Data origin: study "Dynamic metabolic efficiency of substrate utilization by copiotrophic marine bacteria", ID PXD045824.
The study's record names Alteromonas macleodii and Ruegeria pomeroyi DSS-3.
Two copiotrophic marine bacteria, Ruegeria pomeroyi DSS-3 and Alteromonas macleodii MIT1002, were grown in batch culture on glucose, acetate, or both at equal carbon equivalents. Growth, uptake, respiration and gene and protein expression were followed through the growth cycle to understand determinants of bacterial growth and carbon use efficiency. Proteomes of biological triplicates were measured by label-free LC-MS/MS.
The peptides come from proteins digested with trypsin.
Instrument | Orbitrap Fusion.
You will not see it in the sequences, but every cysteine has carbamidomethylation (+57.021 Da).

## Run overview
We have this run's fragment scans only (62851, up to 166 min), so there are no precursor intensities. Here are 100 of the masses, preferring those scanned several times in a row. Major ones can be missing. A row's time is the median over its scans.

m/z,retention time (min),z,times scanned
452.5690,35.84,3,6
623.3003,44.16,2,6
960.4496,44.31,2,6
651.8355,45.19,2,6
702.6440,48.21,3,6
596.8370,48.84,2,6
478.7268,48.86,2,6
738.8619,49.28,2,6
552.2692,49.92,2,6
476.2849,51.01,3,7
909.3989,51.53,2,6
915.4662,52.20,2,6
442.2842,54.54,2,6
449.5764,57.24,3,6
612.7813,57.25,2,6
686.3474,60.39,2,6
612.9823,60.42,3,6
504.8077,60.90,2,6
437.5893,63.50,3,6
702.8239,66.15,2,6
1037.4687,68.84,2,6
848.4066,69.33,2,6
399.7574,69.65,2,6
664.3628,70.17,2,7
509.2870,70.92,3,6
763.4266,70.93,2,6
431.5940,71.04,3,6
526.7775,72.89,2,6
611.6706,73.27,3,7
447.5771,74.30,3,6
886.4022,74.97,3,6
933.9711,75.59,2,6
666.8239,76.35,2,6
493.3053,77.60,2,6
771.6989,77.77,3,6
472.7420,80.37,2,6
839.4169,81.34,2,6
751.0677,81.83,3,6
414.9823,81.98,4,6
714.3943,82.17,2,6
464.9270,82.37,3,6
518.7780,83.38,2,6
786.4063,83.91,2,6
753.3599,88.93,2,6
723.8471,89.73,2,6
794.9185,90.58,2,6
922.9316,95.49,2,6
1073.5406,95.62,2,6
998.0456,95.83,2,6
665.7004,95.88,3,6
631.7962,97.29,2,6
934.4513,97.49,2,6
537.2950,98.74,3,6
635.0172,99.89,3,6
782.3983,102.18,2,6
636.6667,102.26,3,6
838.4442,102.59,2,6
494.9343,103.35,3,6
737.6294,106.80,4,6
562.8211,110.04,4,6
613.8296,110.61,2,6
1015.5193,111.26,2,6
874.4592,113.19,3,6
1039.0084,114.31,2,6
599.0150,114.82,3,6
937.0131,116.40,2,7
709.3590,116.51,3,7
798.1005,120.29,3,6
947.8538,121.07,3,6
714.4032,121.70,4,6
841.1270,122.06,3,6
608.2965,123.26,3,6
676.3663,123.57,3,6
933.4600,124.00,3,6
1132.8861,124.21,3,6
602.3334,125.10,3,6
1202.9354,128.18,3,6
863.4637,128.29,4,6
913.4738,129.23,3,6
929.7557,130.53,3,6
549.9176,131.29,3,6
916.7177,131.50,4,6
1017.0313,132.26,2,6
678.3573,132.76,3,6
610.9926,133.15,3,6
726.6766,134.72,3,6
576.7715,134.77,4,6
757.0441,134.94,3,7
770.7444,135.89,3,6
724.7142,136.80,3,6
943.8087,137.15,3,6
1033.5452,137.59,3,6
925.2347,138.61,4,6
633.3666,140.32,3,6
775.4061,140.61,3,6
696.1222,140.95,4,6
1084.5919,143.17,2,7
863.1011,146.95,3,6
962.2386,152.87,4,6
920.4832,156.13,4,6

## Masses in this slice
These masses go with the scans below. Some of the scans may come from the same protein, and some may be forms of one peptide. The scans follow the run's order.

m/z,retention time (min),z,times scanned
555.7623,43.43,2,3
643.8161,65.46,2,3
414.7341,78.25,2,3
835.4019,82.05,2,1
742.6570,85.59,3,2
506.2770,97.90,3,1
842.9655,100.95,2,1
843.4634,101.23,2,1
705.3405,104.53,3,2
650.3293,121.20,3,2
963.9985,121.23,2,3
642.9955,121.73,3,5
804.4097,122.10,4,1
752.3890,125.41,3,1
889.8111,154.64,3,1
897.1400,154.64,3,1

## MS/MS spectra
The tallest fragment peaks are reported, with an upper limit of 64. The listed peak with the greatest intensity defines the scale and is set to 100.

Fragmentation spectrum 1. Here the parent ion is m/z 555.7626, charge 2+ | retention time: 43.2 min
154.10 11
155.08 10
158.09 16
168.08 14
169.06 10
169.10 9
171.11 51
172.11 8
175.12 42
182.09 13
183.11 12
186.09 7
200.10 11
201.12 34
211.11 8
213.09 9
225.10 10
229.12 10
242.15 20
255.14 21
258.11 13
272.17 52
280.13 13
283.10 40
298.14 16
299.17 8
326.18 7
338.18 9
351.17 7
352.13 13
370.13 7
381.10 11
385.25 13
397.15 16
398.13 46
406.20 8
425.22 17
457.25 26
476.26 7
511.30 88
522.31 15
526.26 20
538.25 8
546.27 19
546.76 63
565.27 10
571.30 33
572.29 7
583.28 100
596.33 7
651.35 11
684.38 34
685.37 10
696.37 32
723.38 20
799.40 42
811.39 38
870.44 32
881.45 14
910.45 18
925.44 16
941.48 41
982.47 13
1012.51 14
Likeliest peptide: QGNDLGTSYR (confident)
What each peak is:
158.09,a2
168.08,b2-H2O
169.06,b2-NH3
175.12,y1
186.09,b2
283.10,b3-NH3
338.18,y2
397.15,b4-H2O
398.13,b4-NH3
406.20,y7^2+
425.22,y3
526.26,y4
546.76,parent-H2O^2+
565.27,y5-H2O
583.28,y5
696.37,y6
811.39,y7
925.44,y8
982.47,y9
Probably mixed in: VAAADLNGQPR, charge 2, m/z 556.29; its peaks: b2 171.11, b3 242.15, y2 272.17, y4 457.25, y5 571.30, y6 684.38, y7 799.40, y8 870.44, y9 941.48, y10 1012.51

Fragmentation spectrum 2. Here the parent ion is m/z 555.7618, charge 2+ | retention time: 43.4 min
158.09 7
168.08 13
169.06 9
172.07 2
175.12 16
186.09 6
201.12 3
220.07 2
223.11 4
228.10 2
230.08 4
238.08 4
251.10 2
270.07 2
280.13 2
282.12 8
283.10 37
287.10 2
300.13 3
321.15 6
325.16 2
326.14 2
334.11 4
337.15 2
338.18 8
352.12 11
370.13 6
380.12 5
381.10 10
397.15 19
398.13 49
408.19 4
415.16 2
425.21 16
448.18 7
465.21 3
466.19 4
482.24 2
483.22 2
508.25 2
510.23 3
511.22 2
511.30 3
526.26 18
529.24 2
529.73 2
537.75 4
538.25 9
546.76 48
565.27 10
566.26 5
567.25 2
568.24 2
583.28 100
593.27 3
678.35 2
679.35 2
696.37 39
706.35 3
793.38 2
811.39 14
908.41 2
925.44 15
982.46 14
Same precursor as scan 1 and at about the same time. Shared peaks include that scan's y2, y3, y4, y5, y6, y7, y8 and y9.
Likeliest peptide: QGNDLGTSYR (confident)
What each peak is:
158.09,a2
168.08,b2-H2O
169.06,b2-NH3
172.07,int. GN
175.12,y1
186.09,b2
223.11,int. SY-CO
230.08,int. ND
251.10,int. SY
282.12,b3-H2O
283.10,b3-NH3
287.10,int. GND
300.13,b3
321.15,y2-NH3
338.18,y2
397.15,b4-H2O
398.13,b4-NH3
408.19,y3-NH3
415.16,b4
425.21,y3
483.22,y9-NH3^2+
508.25,y4-H2O
510.23,b5-H2O
511.22,b5-NH3
526.26,y4
546.76,parent-H2O^2+
565.27,y5-H2O
567.25,b6-H2O
568.24,b6-NH3
583.28,y5
678.35,y6-H2O
696.37,y6
793.38,y7-H2O
811.39,y7
908.41,y8-NH3
925.44,y8
982.46,y9

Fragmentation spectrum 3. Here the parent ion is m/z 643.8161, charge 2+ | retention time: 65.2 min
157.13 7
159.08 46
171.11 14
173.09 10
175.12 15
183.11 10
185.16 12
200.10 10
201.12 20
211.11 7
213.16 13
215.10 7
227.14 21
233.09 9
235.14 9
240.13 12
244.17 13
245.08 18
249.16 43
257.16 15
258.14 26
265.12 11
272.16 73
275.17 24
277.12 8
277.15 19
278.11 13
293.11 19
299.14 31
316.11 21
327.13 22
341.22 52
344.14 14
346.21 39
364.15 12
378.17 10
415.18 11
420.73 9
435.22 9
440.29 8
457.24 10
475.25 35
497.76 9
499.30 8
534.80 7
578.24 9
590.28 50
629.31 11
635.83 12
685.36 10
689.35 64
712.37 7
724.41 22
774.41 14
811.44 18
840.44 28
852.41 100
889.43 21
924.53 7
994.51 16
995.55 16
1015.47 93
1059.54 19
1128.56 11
Likeliest peptide: SAIYYVDEAQK (confident)
What each peak is:
159.08,b2
200.10,int. AQ
215.10,int. VD
244.17,a3
245.08,int. DE
249.16,int. IY-CO
257.16,y2-H2O
258.14,y2-NH3
272.16,b3
275.17,y2
277.15,int. IY
299.14,int. YY-CO
316.11,int. DEA
327.13,int. YY
344.14,int. VDE
346.21,y3
378.17,int. YVD
415.18,int. VDEA
435.22,b4
457.24,y4-H2O
475.25,y4
590.28,y5
689.35,y6
852.41,y7
1015.47,y8
1128.56,y9

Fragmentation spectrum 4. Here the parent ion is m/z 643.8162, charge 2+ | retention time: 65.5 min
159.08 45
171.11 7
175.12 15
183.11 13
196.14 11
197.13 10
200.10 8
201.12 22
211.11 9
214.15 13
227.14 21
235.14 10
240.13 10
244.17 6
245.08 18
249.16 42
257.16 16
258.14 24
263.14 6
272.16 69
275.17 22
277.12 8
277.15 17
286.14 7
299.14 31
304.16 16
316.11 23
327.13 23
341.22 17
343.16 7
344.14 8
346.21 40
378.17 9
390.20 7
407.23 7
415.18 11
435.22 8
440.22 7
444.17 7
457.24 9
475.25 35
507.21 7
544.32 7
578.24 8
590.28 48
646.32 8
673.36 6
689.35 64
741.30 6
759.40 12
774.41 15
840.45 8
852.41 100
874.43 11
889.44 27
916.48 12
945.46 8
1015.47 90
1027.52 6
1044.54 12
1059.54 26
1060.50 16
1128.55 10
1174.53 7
Same precursor as scan 3 and at about the same time. Shared peaks include scan 3's y2, y3, y4, y5, y6, y7, y8 and y9.
Likeliest peptide: SAIYYVDEAQK (confident)
What each peak is:
159.08,b2
200.10,int. AQ
235.14,int. YV-CO
244.17,a3
245.08,int. DE
249.16,int. IY-CO
257.16,y2-H2O
258.14,y2-NH3
263.14,int. YV
272.16,b3
275.17,y2
277.15,int. IY
299.14,int. YY-CO
316.11,int. DEA
327.13,int. YY
344.14,int. VDE
346.21,y3
378.17,int. YVD
407.23,a4
415.18,int. VDEA
435.22,b4
440.22,int. IYY
444.17,int. DEAQ
457.24,y4-H2O
475.25,y4
507.21,int. YVDE
590.28,y5
689.35,y6
852.41,y7
1015.47,y8
1128.55,y9

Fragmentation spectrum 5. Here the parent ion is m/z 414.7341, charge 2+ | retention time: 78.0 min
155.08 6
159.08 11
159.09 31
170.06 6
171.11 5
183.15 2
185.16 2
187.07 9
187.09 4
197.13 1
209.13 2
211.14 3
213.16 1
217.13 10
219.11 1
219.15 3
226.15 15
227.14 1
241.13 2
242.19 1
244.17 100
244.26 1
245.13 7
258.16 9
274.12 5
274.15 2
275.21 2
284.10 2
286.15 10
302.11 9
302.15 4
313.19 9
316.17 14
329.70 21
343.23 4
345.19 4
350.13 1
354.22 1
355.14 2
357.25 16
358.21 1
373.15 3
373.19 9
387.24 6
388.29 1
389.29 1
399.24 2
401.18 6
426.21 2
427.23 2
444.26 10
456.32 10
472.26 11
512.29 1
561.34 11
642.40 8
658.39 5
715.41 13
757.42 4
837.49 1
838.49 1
Likeliest peptide: ADWVLPK (confident)
What each peak is:
159.08,a2
159.09,W immonium
183.15,int. LP-CO
185.16,int. VL-CO
187.07,b2
211.14,int. LP
213.16,int. VL
226.15,y2-H2O
227.14,y2-NH3
244.17,y2
258.16,int. WV-CO
274.12,int. DW-CO
286.15,int. WV
302.11,int. DW
313.19,y5-NH3^2+
355.14,b3-H2O
357.25,y3
373.15,b3
399.24,int. WVL
401.18,int. DWV
456.32,y4
642.40,y5
757.42,y6
Probably mixed in: IGPFAVPK, charge 2, m/z 414.75; its peaks: b2 171.11, y3 343.23, y5 561.34, y6 658.39, y7 715.41

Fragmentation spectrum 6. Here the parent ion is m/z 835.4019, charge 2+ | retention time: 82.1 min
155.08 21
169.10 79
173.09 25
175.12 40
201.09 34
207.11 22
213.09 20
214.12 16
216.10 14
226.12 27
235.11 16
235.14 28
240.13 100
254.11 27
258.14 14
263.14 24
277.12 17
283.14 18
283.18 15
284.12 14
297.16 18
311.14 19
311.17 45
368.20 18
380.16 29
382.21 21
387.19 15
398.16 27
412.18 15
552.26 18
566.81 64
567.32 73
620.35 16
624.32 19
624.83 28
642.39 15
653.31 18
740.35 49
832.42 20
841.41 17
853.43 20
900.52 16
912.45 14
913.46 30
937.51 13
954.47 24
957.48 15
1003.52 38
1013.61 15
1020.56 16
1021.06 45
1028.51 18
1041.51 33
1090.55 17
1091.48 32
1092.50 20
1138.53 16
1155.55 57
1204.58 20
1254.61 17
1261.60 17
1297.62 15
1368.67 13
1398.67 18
Likeliest peptide: EAAGSVNSTLSTFEEK (confident)
What each peak is:
173.09,a2
201.09,b2
216.10,int. AGS
254.11,b3-H2O
258.14,y2-H2O
311.14,b4-H2O
387.19,y3-H2O
398.16,b5-H2O
552.26,y4
653.31,y5
740.35,y6
853.43,y7
912.45,b10-H2O
954.47,y8
1041.51,y9
1138.53,y10-NH3
1155.55,y10
1254.61,y11
1398.67,y13

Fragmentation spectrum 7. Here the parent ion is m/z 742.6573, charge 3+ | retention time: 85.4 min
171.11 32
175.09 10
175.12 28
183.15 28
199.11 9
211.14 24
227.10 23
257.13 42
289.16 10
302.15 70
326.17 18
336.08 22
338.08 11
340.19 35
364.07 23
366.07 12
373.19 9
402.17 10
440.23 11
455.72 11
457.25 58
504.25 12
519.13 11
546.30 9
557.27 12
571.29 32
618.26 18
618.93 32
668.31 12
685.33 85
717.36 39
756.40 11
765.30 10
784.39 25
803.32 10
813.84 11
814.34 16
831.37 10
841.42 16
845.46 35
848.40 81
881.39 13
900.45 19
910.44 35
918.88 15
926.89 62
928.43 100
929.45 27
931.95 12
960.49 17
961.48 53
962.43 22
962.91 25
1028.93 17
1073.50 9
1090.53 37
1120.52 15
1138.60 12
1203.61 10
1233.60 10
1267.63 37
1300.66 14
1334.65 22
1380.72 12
Likeliest peptide: no peptide assigned

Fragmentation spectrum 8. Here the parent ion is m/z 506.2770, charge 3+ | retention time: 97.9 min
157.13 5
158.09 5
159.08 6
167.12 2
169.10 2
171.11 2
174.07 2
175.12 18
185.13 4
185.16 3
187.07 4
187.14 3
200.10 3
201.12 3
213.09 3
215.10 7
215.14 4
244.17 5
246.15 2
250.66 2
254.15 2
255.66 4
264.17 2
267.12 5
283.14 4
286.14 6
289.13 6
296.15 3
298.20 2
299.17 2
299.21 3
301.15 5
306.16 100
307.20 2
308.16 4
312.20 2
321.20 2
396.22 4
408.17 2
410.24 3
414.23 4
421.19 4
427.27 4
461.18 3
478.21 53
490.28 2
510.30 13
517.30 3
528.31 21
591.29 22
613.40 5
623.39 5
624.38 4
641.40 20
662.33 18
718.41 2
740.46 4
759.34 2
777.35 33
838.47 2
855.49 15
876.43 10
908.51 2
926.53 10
Likeliest peptide: KVAQTLVDALGDMR (confident)
What each peak is:
157.13,int. AL-CO
158.09,y1-NH3
159.08,int. DA-CO
171.11,int. VA
175.12,y1
185.13,int. AL
187.07,int. DA
187.14,int. TL-CO
200.10,int. AQ
215.10,int. VD
215.14,int. TL
255.66,b5-H2O^2+
283.14,int. AQT-H2O
286.14,int. VDA
289.13,y2-NH3
296.15,y5^2+
299.17,int. VAQ
299.21,b3
301.15,int. AQT
306.16,y2
312.20,b6-H2O^2+
321.20,b6^2+
410.24,b4-NH3
414.23,int. AQTL
421.19,y3
427.27,b4
461.18,y4-NH3
478.21,y4
510.30,b5-H2O
528.31,b5
591.29,y5
613.40,a6
623.39,b6-H2O
641.40,b6
662.33,y6
740.46,b7
759.34,y7-H2O
777.35,y7
838.47,b8-NH3
855.49,b8
876.43,y8
908.51,b9-H2O
926.53,b9

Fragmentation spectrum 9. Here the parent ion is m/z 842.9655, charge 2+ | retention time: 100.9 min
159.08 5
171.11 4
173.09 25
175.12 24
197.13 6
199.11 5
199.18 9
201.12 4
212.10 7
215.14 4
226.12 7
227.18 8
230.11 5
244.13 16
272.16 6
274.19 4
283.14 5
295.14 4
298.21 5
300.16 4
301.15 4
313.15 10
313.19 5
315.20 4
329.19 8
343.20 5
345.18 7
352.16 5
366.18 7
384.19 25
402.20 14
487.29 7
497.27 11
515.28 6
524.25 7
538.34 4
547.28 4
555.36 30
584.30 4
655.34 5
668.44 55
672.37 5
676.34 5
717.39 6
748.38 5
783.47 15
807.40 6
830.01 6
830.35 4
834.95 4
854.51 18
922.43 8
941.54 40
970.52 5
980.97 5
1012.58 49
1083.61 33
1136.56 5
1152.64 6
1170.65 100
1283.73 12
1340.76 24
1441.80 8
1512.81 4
Likeliest peptide: TAATGISAASADLPALVR (confident)
What each peak is:
159.08,int. TG
171.11,int. GI
173.09,b2
175.12,y1
201.12,int. IS
212.10,int. ATG-H2O
226.12,b3-H2O
230.11,int. ATG
244.13,b3
272.16,int. TGI
274.19,y2
300.16,int. ADL
301.15,int. AATG
343.20,int. ATGI
345.18,b4
384.19,b5-H2O
402.20,b5
487.29,a6
497.27,b6-H2O
515.28,b6
538.34,y5-NH3
555.36,y5
584.30,b7-H2O
655.34,b8-H2O
668.44,y6
783.47,y7
854.51,y8
941.54,y9
1012.58,y10
1083.61,y11
1152.64,y12-H2O
1170.65,y12
1283.73,y13
1340.76,y14
1441.80,y15

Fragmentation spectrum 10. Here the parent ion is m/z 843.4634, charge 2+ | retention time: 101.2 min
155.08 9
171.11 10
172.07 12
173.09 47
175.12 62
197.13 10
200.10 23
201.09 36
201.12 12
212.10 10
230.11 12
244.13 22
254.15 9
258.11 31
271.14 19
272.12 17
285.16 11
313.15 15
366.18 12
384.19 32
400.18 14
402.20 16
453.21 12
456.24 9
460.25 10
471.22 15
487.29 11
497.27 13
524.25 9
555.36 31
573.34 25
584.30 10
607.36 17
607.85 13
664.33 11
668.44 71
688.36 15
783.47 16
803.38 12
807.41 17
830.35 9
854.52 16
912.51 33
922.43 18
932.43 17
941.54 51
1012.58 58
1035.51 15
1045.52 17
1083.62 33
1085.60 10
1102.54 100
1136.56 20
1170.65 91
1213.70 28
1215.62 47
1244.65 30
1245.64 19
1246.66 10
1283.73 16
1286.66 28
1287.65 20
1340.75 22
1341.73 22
Likeliest peptide: TAATGISAASADLPALVR with an M+1 precursor (confident)
What each peak is:
155.08,b2-H2O
171.11,int. GI
173.09,b2
175.12,y1
201.12,int. IS
212.10,int. ATG-H2O
230.11,int. ATG
244.13,b3
384.19,b5-H2O
402.20,b5
497.27,b6-H2O
555.36,y5
584.30,b7-H2O
668.44,y6
783.47,y7
854.52,y8
941.54,y9
1012.58,y10
1083.62,y11
1170.65,y12
1283.73,y13
1340.75,y14

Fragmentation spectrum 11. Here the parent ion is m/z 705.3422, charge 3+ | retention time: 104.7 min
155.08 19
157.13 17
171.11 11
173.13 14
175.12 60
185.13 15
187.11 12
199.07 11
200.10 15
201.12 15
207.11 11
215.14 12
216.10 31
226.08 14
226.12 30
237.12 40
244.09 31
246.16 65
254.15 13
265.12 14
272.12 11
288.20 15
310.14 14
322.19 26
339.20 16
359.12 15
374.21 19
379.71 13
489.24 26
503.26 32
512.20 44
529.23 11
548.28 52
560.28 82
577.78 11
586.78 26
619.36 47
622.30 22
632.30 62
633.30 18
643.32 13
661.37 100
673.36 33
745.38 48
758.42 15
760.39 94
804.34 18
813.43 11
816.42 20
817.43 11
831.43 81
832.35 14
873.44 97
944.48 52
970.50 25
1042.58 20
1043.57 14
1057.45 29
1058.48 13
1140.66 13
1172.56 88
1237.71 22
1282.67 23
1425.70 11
Likeliest peptide: NEDMDKVPGALAGALEEAQR (confident)
What each peak is:
175.12,y1
200.10,int. AGA
216.10,a2
226.08,b2-H2O
226.12,int. PGA
244.09,b2
254.15,int. VPG
339.20,int. PGAL
359.12,b3
374.21,y3
503.26,y4
529.23,b10^2+
632.30,y5
745.38,y6
816.42,y7
832.35,b7
873.44,y8
944.48,y9
1057.45,b10
1282.67,y13

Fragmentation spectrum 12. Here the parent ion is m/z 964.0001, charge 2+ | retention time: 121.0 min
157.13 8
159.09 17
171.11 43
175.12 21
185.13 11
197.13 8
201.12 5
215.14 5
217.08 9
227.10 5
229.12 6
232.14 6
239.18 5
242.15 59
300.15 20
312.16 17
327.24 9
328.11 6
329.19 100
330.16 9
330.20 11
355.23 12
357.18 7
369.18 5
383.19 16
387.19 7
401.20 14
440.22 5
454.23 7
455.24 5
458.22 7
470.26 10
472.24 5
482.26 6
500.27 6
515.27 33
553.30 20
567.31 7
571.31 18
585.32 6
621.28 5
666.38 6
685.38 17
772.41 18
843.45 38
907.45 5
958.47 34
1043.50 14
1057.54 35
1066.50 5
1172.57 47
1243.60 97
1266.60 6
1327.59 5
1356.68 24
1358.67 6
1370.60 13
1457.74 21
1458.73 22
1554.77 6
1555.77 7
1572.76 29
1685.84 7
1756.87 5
Likeliest peptide: AVALDTIADVDASGLWPGR (confident)
What each peak is:
157.13,int. AL-CO
159.09,W immonium
171.11,b2
175.12,y1
185.13,int. AL
197.13,int. TI-H2O
201.12,int. LD-CO
215.14,int. TI
217.08,int. DT
229.12,int. LD
232.14,y2
242.15,b3
300.15,int. ALD
327.24,a4
329.19,y3
355.23,b4
401.20,int. ALDT
470.26,b5
515.27,y4
553.30,b6-H2O
571.31,b6
666.38,b7-H2O
685.38,y6
772.41,y7
843.45,y8
958.47,y9
1057.54,y10
1172.57,y11
1243.60,y12
1356.68,y13
1457.74,y14
1458.73,y14 13C
1572.76,y15
1685.84,y16
1756.87,y17

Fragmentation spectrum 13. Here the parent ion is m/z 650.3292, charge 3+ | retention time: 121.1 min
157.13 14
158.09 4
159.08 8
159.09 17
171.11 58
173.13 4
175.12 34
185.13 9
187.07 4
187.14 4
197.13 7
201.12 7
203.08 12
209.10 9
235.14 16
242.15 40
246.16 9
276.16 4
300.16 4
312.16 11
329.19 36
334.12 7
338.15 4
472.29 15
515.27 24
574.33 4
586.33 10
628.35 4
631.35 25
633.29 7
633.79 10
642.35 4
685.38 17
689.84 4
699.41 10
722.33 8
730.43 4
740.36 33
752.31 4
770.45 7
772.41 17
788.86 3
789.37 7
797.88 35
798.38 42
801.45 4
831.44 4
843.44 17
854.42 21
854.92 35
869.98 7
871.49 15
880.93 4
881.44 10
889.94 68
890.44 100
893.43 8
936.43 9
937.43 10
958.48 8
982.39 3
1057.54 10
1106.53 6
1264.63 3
Compared with scan 12, the neutral mass is about 21.98 Da heavier. Shared peaks include scan 12's y1, y3, y4, y6, y7, y8, y9 and y10.
Likeliest peptide: AVALDTIADVDASGLWPGR with a sodium ion in place of a proton (+21.982 Da); the site is not settled (probable)
What each peak is:
157.13,int. AL-CO
158.09,y1-NH3
159.08,int. AS
159.09,W immonium
171.11,b2
175.12,y1
185.13,int. AL
187.07,int. DA
242.15,b3
300.16,int. ALD
312.16,y3-NH3
329.19,y3
515.27,y4
628.35,y5
633.29,y12^2+
633.79,y12^2+ 13C
685.38,y6
689.84,y13^2+
740.36,y14^2+
772.41,y7
788.86,y15-H2O^2+
797.88,y15^2+
798.38,y15^2+ 13C
843.44,y8
854.42,y16^2+
854.92,y16^2+ 13C
880.93,y17-H2O^2+
889.94,y17^2+
890.44,y17^2+ 13C
958.48,y9
1057.54,y10
1106.53,b11

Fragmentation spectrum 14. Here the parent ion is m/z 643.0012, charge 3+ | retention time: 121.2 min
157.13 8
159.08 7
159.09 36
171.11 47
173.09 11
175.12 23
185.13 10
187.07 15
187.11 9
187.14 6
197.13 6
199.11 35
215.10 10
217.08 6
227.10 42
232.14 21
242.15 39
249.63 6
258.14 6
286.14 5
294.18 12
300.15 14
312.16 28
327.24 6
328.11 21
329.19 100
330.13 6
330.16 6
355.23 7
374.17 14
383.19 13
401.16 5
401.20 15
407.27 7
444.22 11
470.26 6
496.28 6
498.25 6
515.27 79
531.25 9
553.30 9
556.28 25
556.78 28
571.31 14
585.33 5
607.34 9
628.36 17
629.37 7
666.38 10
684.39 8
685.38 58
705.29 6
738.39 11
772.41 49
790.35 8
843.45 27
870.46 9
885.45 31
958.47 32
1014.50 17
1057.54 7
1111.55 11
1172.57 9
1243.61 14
Same neutral mass as scan 12, at another charge and at about the same time. Shared peaks include that scan's y4, y6, y7, y8, y9, y10, y11 and y12.
Likeliest peptide: AVALDTIADVDASGLWPGR (confident)
What each peak is:
157.13,int. AL-CO
159.08,int. AS
159.09,W immonium
171.11,b2
175.12,y1
185.13,int. AL
187.07,int. AD
187.11,int. DV-CO
215.10,int. DV
217.08,int. DT
232.14,y2
242.15,b3
249.63,y4-NH3^2+
258.14,y4^2+
286.14,int. ADV
300.15,int. ALD
312.16,y3-NH3
327.24,a4
329.19,y3
330.13,int. DVD
330.16,int. LDT
355.23,b4
401.16,int. ADVD
401.20,int. ALDT
470.26,b5
498.25,y4-NH3
515.27,y4
553.30,b6-H2O
571.31,b6
628.36,y5
666.38,b7-H2O
684.39,b7
685.38,y6
772.41,y7
843.45,y8
870.46,b9
958.47,y9
1057.54,y10
1172.57,y11
1243.61,y12
Probably mixed in: TAPEFMAELFK, charge 2, m/z 642.32; its peaks: b2 173.09, y2 294.18, y3 407.27, y5 607.34, y6 738.39, y7 885.45, y8 1014.50, y9 1111.55

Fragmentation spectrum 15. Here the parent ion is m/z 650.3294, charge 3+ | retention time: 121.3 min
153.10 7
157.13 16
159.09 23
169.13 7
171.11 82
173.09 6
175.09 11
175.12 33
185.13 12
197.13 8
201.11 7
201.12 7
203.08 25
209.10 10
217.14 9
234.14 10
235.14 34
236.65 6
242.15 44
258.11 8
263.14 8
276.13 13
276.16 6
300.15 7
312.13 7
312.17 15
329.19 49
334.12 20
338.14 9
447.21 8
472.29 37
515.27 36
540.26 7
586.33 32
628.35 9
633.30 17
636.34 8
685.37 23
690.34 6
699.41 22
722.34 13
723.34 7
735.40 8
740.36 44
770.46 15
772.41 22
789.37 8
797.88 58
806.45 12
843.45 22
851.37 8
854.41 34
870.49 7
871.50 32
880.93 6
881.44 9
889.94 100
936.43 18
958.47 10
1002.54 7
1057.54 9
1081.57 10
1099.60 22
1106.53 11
The same precursor as scan 13 and at about the same time. Recurring here: that scan's y8, y9, y10, y12^2+, y14^2+, y15^2+, y16^2+ and y17^2+.
Likeliest peptide: AVALDTIADVDASGLWPGR with a sodium ion in place of a proton (+21.982 Da); the site is not settled (probable)
What each peak is:
153.10,b2-H2O
157.13,int. AL-CO
159.09,W immonium
171.11,b2
175.12,y1
185.13,int. AL
242.15,b3
300.15,int. ALD
312.17,y3-NH3
329.19,y3
515.27,y4
628.35,y5
633.30,y12^2+
685.37,y6
740.36,y14^2+
772.41,y7
789.37,y15-NH3^2+
797.88,y15^2+
843.45,y8
854.41,y16^2+
880.93,y17-H2O^2+
881.44,y17-H2O^2+ 13C
889.94,y17^2+
958.47,y9
1057.54,y10
1106.53,b11

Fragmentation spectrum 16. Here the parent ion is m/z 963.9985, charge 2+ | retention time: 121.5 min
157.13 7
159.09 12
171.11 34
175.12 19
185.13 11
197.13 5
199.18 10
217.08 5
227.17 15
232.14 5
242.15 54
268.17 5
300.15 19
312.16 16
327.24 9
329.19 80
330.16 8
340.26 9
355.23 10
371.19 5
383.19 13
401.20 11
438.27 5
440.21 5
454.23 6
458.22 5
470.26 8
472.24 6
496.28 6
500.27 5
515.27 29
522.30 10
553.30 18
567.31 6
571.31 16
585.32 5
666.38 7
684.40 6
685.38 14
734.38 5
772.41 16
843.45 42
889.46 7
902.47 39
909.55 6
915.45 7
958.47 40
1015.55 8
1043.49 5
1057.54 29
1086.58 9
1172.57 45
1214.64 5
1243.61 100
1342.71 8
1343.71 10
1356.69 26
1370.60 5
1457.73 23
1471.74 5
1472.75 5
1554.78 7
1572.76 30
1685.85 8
The same neutral mass as scan 14, in a different charge state and at about the same time. Recurring here: scan 14's y4, y6, y7, y8, y9, y10, y11 and y12.
Likeliest peptide: AVALDTIADVDASGLWPGR (confident)
What each peak is:
157.13,int. AL-CO
159.09,W immonium
171.11,b2
175.12,y1
185.13,int. AL
217.08,int. DT
232.14,y2
242.15,b3
300.15,int. ALD
327.24,a4
329.19,y3
355.23,b4
401.20,int. ALDT
470.26,b5
515.27,y4
553.30,b6-H2O
571.31,b6
666.38,b7-H2O
684.40,b7
685.38,y6
772.41,y7
843.45,y8
958.47,y9
1057.54,y10
1172.57,y11
1243.61,y12
1356.69,y13
1457.73,y14
1572.76,y15
1685.85,y16
Probably mixed in: LILLEGAQAIPAPDFVTR, charge 2, m/z 962.55; its peaks: b2 227.17, b3 340.26, y4 522.30, y6 734.38, y8 902.47, y9 1015.55, y11 1214.64, y13 1342.71

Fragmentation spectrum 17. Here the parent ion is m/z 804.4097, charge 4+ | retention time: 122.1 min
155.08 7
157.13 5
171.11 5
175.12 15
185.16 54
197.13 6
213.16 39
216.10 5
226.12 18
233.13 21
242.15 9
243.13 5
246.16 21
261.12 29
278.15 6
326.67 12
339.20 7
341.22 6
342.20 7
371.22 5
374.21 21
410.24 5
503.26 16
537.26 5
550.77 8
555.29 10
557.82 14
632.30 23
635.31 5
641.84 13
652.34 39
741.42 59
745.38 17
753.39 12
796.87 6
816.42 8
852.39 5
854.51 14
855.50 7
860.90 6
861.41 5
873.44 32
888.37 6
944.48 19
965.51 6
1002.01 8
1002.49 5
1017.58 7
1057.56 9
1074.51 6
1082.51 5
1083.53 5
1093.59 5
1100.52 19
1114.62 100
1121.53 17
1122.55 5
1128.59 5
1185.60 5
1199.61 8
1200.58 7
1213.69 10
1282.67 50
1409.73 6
Compared with scan 11, this peptide measures about 1100.60 Da heavier. Shared peaks include scan 11's y3, y4, y5, y6, y7, y8, y9 and y13.
Likeliest peptide: VLQSADAFLRNEDMDKVPGALAGALEEAQR (probable)
What each peak is:
175.12,y1
185.16,a2
213.16,b2
226.12,int. PGA
242.15,int. GAL
339.20,int. PGAL
341.22,b3
374.21,y3
410.24,b4-H2O
503.26,y4
632.30,y5
641.84,y13^2+
745.38,y6
816.42,y7
873.44,y8
944.48,y9
1057.56,y10
1128.59,y11
1282.67,y13

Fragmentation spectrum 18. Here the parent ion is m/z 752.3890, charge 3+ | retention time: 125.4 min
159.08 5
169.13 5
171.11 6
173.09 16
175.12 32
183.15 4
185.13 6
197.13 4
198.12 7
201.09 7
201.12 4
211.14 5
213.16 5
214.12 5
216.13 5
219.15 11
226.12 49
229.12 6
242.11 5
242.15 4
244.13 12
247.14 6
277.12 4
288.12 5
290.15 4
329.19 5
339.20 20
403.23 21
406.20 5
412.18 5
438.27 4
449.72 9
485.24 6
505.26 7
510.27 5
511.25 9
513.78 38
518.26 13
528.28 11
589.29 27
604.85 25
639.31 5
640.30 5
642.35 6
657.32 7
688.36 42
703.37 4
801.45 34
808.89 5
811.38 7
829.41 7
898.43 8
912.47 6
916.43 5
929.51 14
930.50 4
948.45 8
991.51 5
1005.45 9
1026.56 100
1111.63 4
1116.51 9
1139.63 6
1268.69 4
Likeliest peptide: TAAANVETASAELPQLVADIDR (confident)
What each peak is:
159.08,int. AS
171.11,int. VA
173.09,b2
175.12,y1
183.15,int. LP-CO
201.09,int. AE
201.12,int. VE-CO
211.14,int. LP
213.16,int. LV
214.12,int. NV
216.13,a3
226.12,b3-H2O
229.12,int. VE
242.15,int. QL
244.13,b3
288.12,int. SAE
290.15,y2
339.20,int. LPQ
403.23,y3
412.18,b5-NH3
438.27,int. PQLV
505.26,y9-NH3^2+
510.27,b6-H2O
511.25,b6-NH3
513.78,y9^2+
518.26,y4
528.28,b6
589.29,y5
639.31,b7-H2O
640.30,b7-NH3
657.32,b7
688.36,y6
801.45,y7
811.38,b9-H2O
829.41,b9
898.43,b10-H2O
912.47,y8-NH3
916.43,b10
929.51,y8
1026.56,y9
1116.51,b12
1139.63,y10
1268.69,y11

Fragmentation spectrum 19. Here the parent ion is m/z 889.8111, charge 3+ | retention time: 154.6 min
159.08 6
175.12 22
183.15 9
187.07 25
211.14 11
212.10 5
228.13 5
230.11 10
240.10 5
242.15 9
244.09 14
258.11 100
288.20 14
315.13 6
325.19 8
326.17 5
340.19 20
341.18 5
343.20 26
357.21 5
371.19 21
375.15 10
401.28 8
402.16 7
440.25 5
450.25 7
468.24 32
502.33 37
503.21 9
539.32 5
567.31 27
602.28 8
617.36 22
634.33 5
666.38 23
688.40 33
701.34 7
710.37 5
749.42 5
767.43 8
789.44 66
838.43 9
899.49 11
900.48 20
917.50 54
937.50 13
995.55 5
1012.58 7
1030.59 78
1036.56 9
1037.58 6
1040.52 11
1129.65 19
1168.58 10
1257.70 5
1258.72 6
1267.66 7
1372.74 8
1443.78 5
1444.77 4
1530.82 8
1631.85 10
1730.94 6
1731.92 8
Likeliest peptide: ADALPLEQVVTSADQVLQTADTLLR (confident)
What each peak is:
159.08,a2
175.12,y1
183.15,int. LP-CO
187.07,b2
211.14,int. LP
228.13,int. QV
230.11,a3
240.10,b3-H2O
242.15,int. LQ
244.09,int. DQ
258.11,b3
288.20,y2
315.13,int. ADQ
340.19,int. PLE
343.20,a4
371.19,b4
375.15,int. TSAD
401.28,y3
402.16,int. SADQ
440.25,a5
450.25,y8-H2O^2+
468.24,b5
502.33,y4
567.31,int. PLEQV
617.36,y5
666.38,int. PLEQVV
688.40,y6
710.37,b7
789.44,y7
838.43,b8
899.49,y8-H2O
900.48,y8-NH3
917.50,y8
937.50,b9
1012.58,y9-H2O
1030.59,y9
1036.56,b10
1129.65,y10
1372.74,y12
1443.78,y13
1631.85,y15
1730.94,y16

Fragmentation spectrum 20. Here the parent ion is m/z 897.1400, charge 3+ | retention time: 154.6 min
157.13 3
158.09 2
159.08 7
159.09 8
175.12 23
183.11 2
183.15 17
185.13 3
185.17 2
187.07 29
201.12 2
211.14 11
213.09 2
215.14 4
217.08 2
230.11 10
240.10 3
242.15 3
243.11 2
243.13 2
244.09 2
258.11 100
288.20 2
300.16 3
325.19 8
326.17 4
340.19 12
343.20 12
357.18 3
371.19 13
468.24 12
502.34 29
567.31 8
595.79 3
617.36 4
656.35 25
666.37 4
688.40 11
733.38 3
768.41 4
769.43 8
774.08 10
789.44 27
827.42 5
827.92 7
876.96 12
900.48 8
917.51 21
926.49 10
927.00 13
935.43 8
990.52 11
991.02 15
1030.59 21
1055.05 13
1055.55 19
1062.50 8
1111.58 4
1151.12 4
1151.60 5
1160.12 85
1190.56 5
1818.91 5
Compared with scan 19, this peptide measures about 21.99 Da heavier. Shared peaks include scan 19's y1, y2, y4, y5, y6, y7, y8 and y9.
Likeliest peptide: ADALPLEQVVTSADQVLQTADTLLR with a sodium ion in place of a proton (+21.982 Da); the site is not settled (probable)
What each peak is:
157.13,int. AL-CO
158.09,y1-NH3
159.08,a2
175.12,y1
183.11,int. VT-H2O
183.15,int. LP-CO
185.13,int. AL
187.07,b2
201.12,int. VT
211.14,int. LP
215.14,int. TL
217.08,int. DT
230.11,a3
240.10,b3-H2O
242.15,int. LQ
243.13,int. LE
258.11,b3
288.20,y2
300.16,int. DAL
340.19,int. PLE
343.20,a4
357.18,int. EQV
371.19,b4
468.24,b5
502.34,y4
567.31,int. PLEQV
617.36,y5
688.40,y6
733.38,y13^2+
789.44,y7
827.42,y15^2+
827.92,y15^2+ 13C
876.96,y16^2+
900.48,y8-NH3
917.51,y8
926.49,y17^2+
990.52,y18^2+
991.02,y18^2+ 13C
1030.59,y9
1055.05,y19^2+
1055.55,y19^2+ 13C
1111.58,y20^2+
1151.12,y21-H2O^2+
1151.60,y21-NH3^2+
1160.12,y21^2+

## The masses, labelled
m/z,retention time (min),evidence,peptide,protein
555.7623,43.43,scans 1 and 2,QGNDLGTSYR,msrA-2
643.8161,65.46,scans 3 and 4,SAIYYVDEAQK,msrA-2
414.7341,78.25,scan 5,ADWVLPK,msrA-2
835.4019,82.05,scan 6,EAAGSVNSTLSTFEEK,"Paraquat-inducible protein, putative (Q5LU11)"
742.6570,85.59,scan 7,unlabelled,-
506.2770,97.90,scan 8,KVAQTLVDALGDMR,"Paraquat-inducible protein, putative (Q5LU11)"
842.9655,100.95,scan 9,TAATGISAASADLPALVR,"Paraquat-inducible protein, putative (Q5LU11)"
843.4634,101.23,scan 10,TAATGISAASADLPALVR with an M+1 precursor,"Paraquat-inducible protein, putative (Q5LU11)"
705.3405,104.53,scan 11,NEDMDKVPGALAGALEEAQR,"Paraquat-inducible protein, putative (Q5LU11)"
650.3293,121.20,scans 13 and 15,AVALDTIADVDASGLWPGR with a sodium ion in place of a proton (+21.982 Da) (unlocalised),msrA-2
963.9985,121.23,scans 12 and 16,AVALDTIADVDASGLWPGR,msrA-2
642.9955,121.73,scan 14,AVALDTIADVDASGLWPGR,msrA-2
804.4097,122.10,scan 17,VLQSADAFLRNEDMDKVPGALAGALEEAQR,"Paraquat-inducible protein, putative (Q5LU11)"
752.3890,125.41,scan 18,TAAANVETASAELPQLVADIDR,"Paraquat-inducible protein, putative (Q5LU11)"
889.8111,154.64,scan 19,ADALPLEQVVTSADQVLQTADTLLR,"Paraquat-inducible protein, putative (Q5LU11)"
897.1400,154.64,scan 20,ADALPLEQVVTSADQVLQTADTLLR with a sodium ion in place of a proton (+21.982 Da) (unlocalised),"Paraquat-inducible protein, putative (Q5LU11)"

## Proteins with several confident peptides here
- Scans 1, 2, 3, 4, 5, 12, 13, 14, 15 and 16: 4 peptides of Peptide methionine sulfoxide reductase MsrA (msrA-2, Q5LM24). These scans cover residues 83-122 and 158-164 of its 170 residues.
- Scans 6, 8, 9, 10, 11, 17, 18, 19 and 20: 7 peptides of Paraquat-inducible protein, putative (SPO1249, Q5LU11). These scans cover residues 529-546, 555-579, 606-657 and 677-706 of its 804 residues.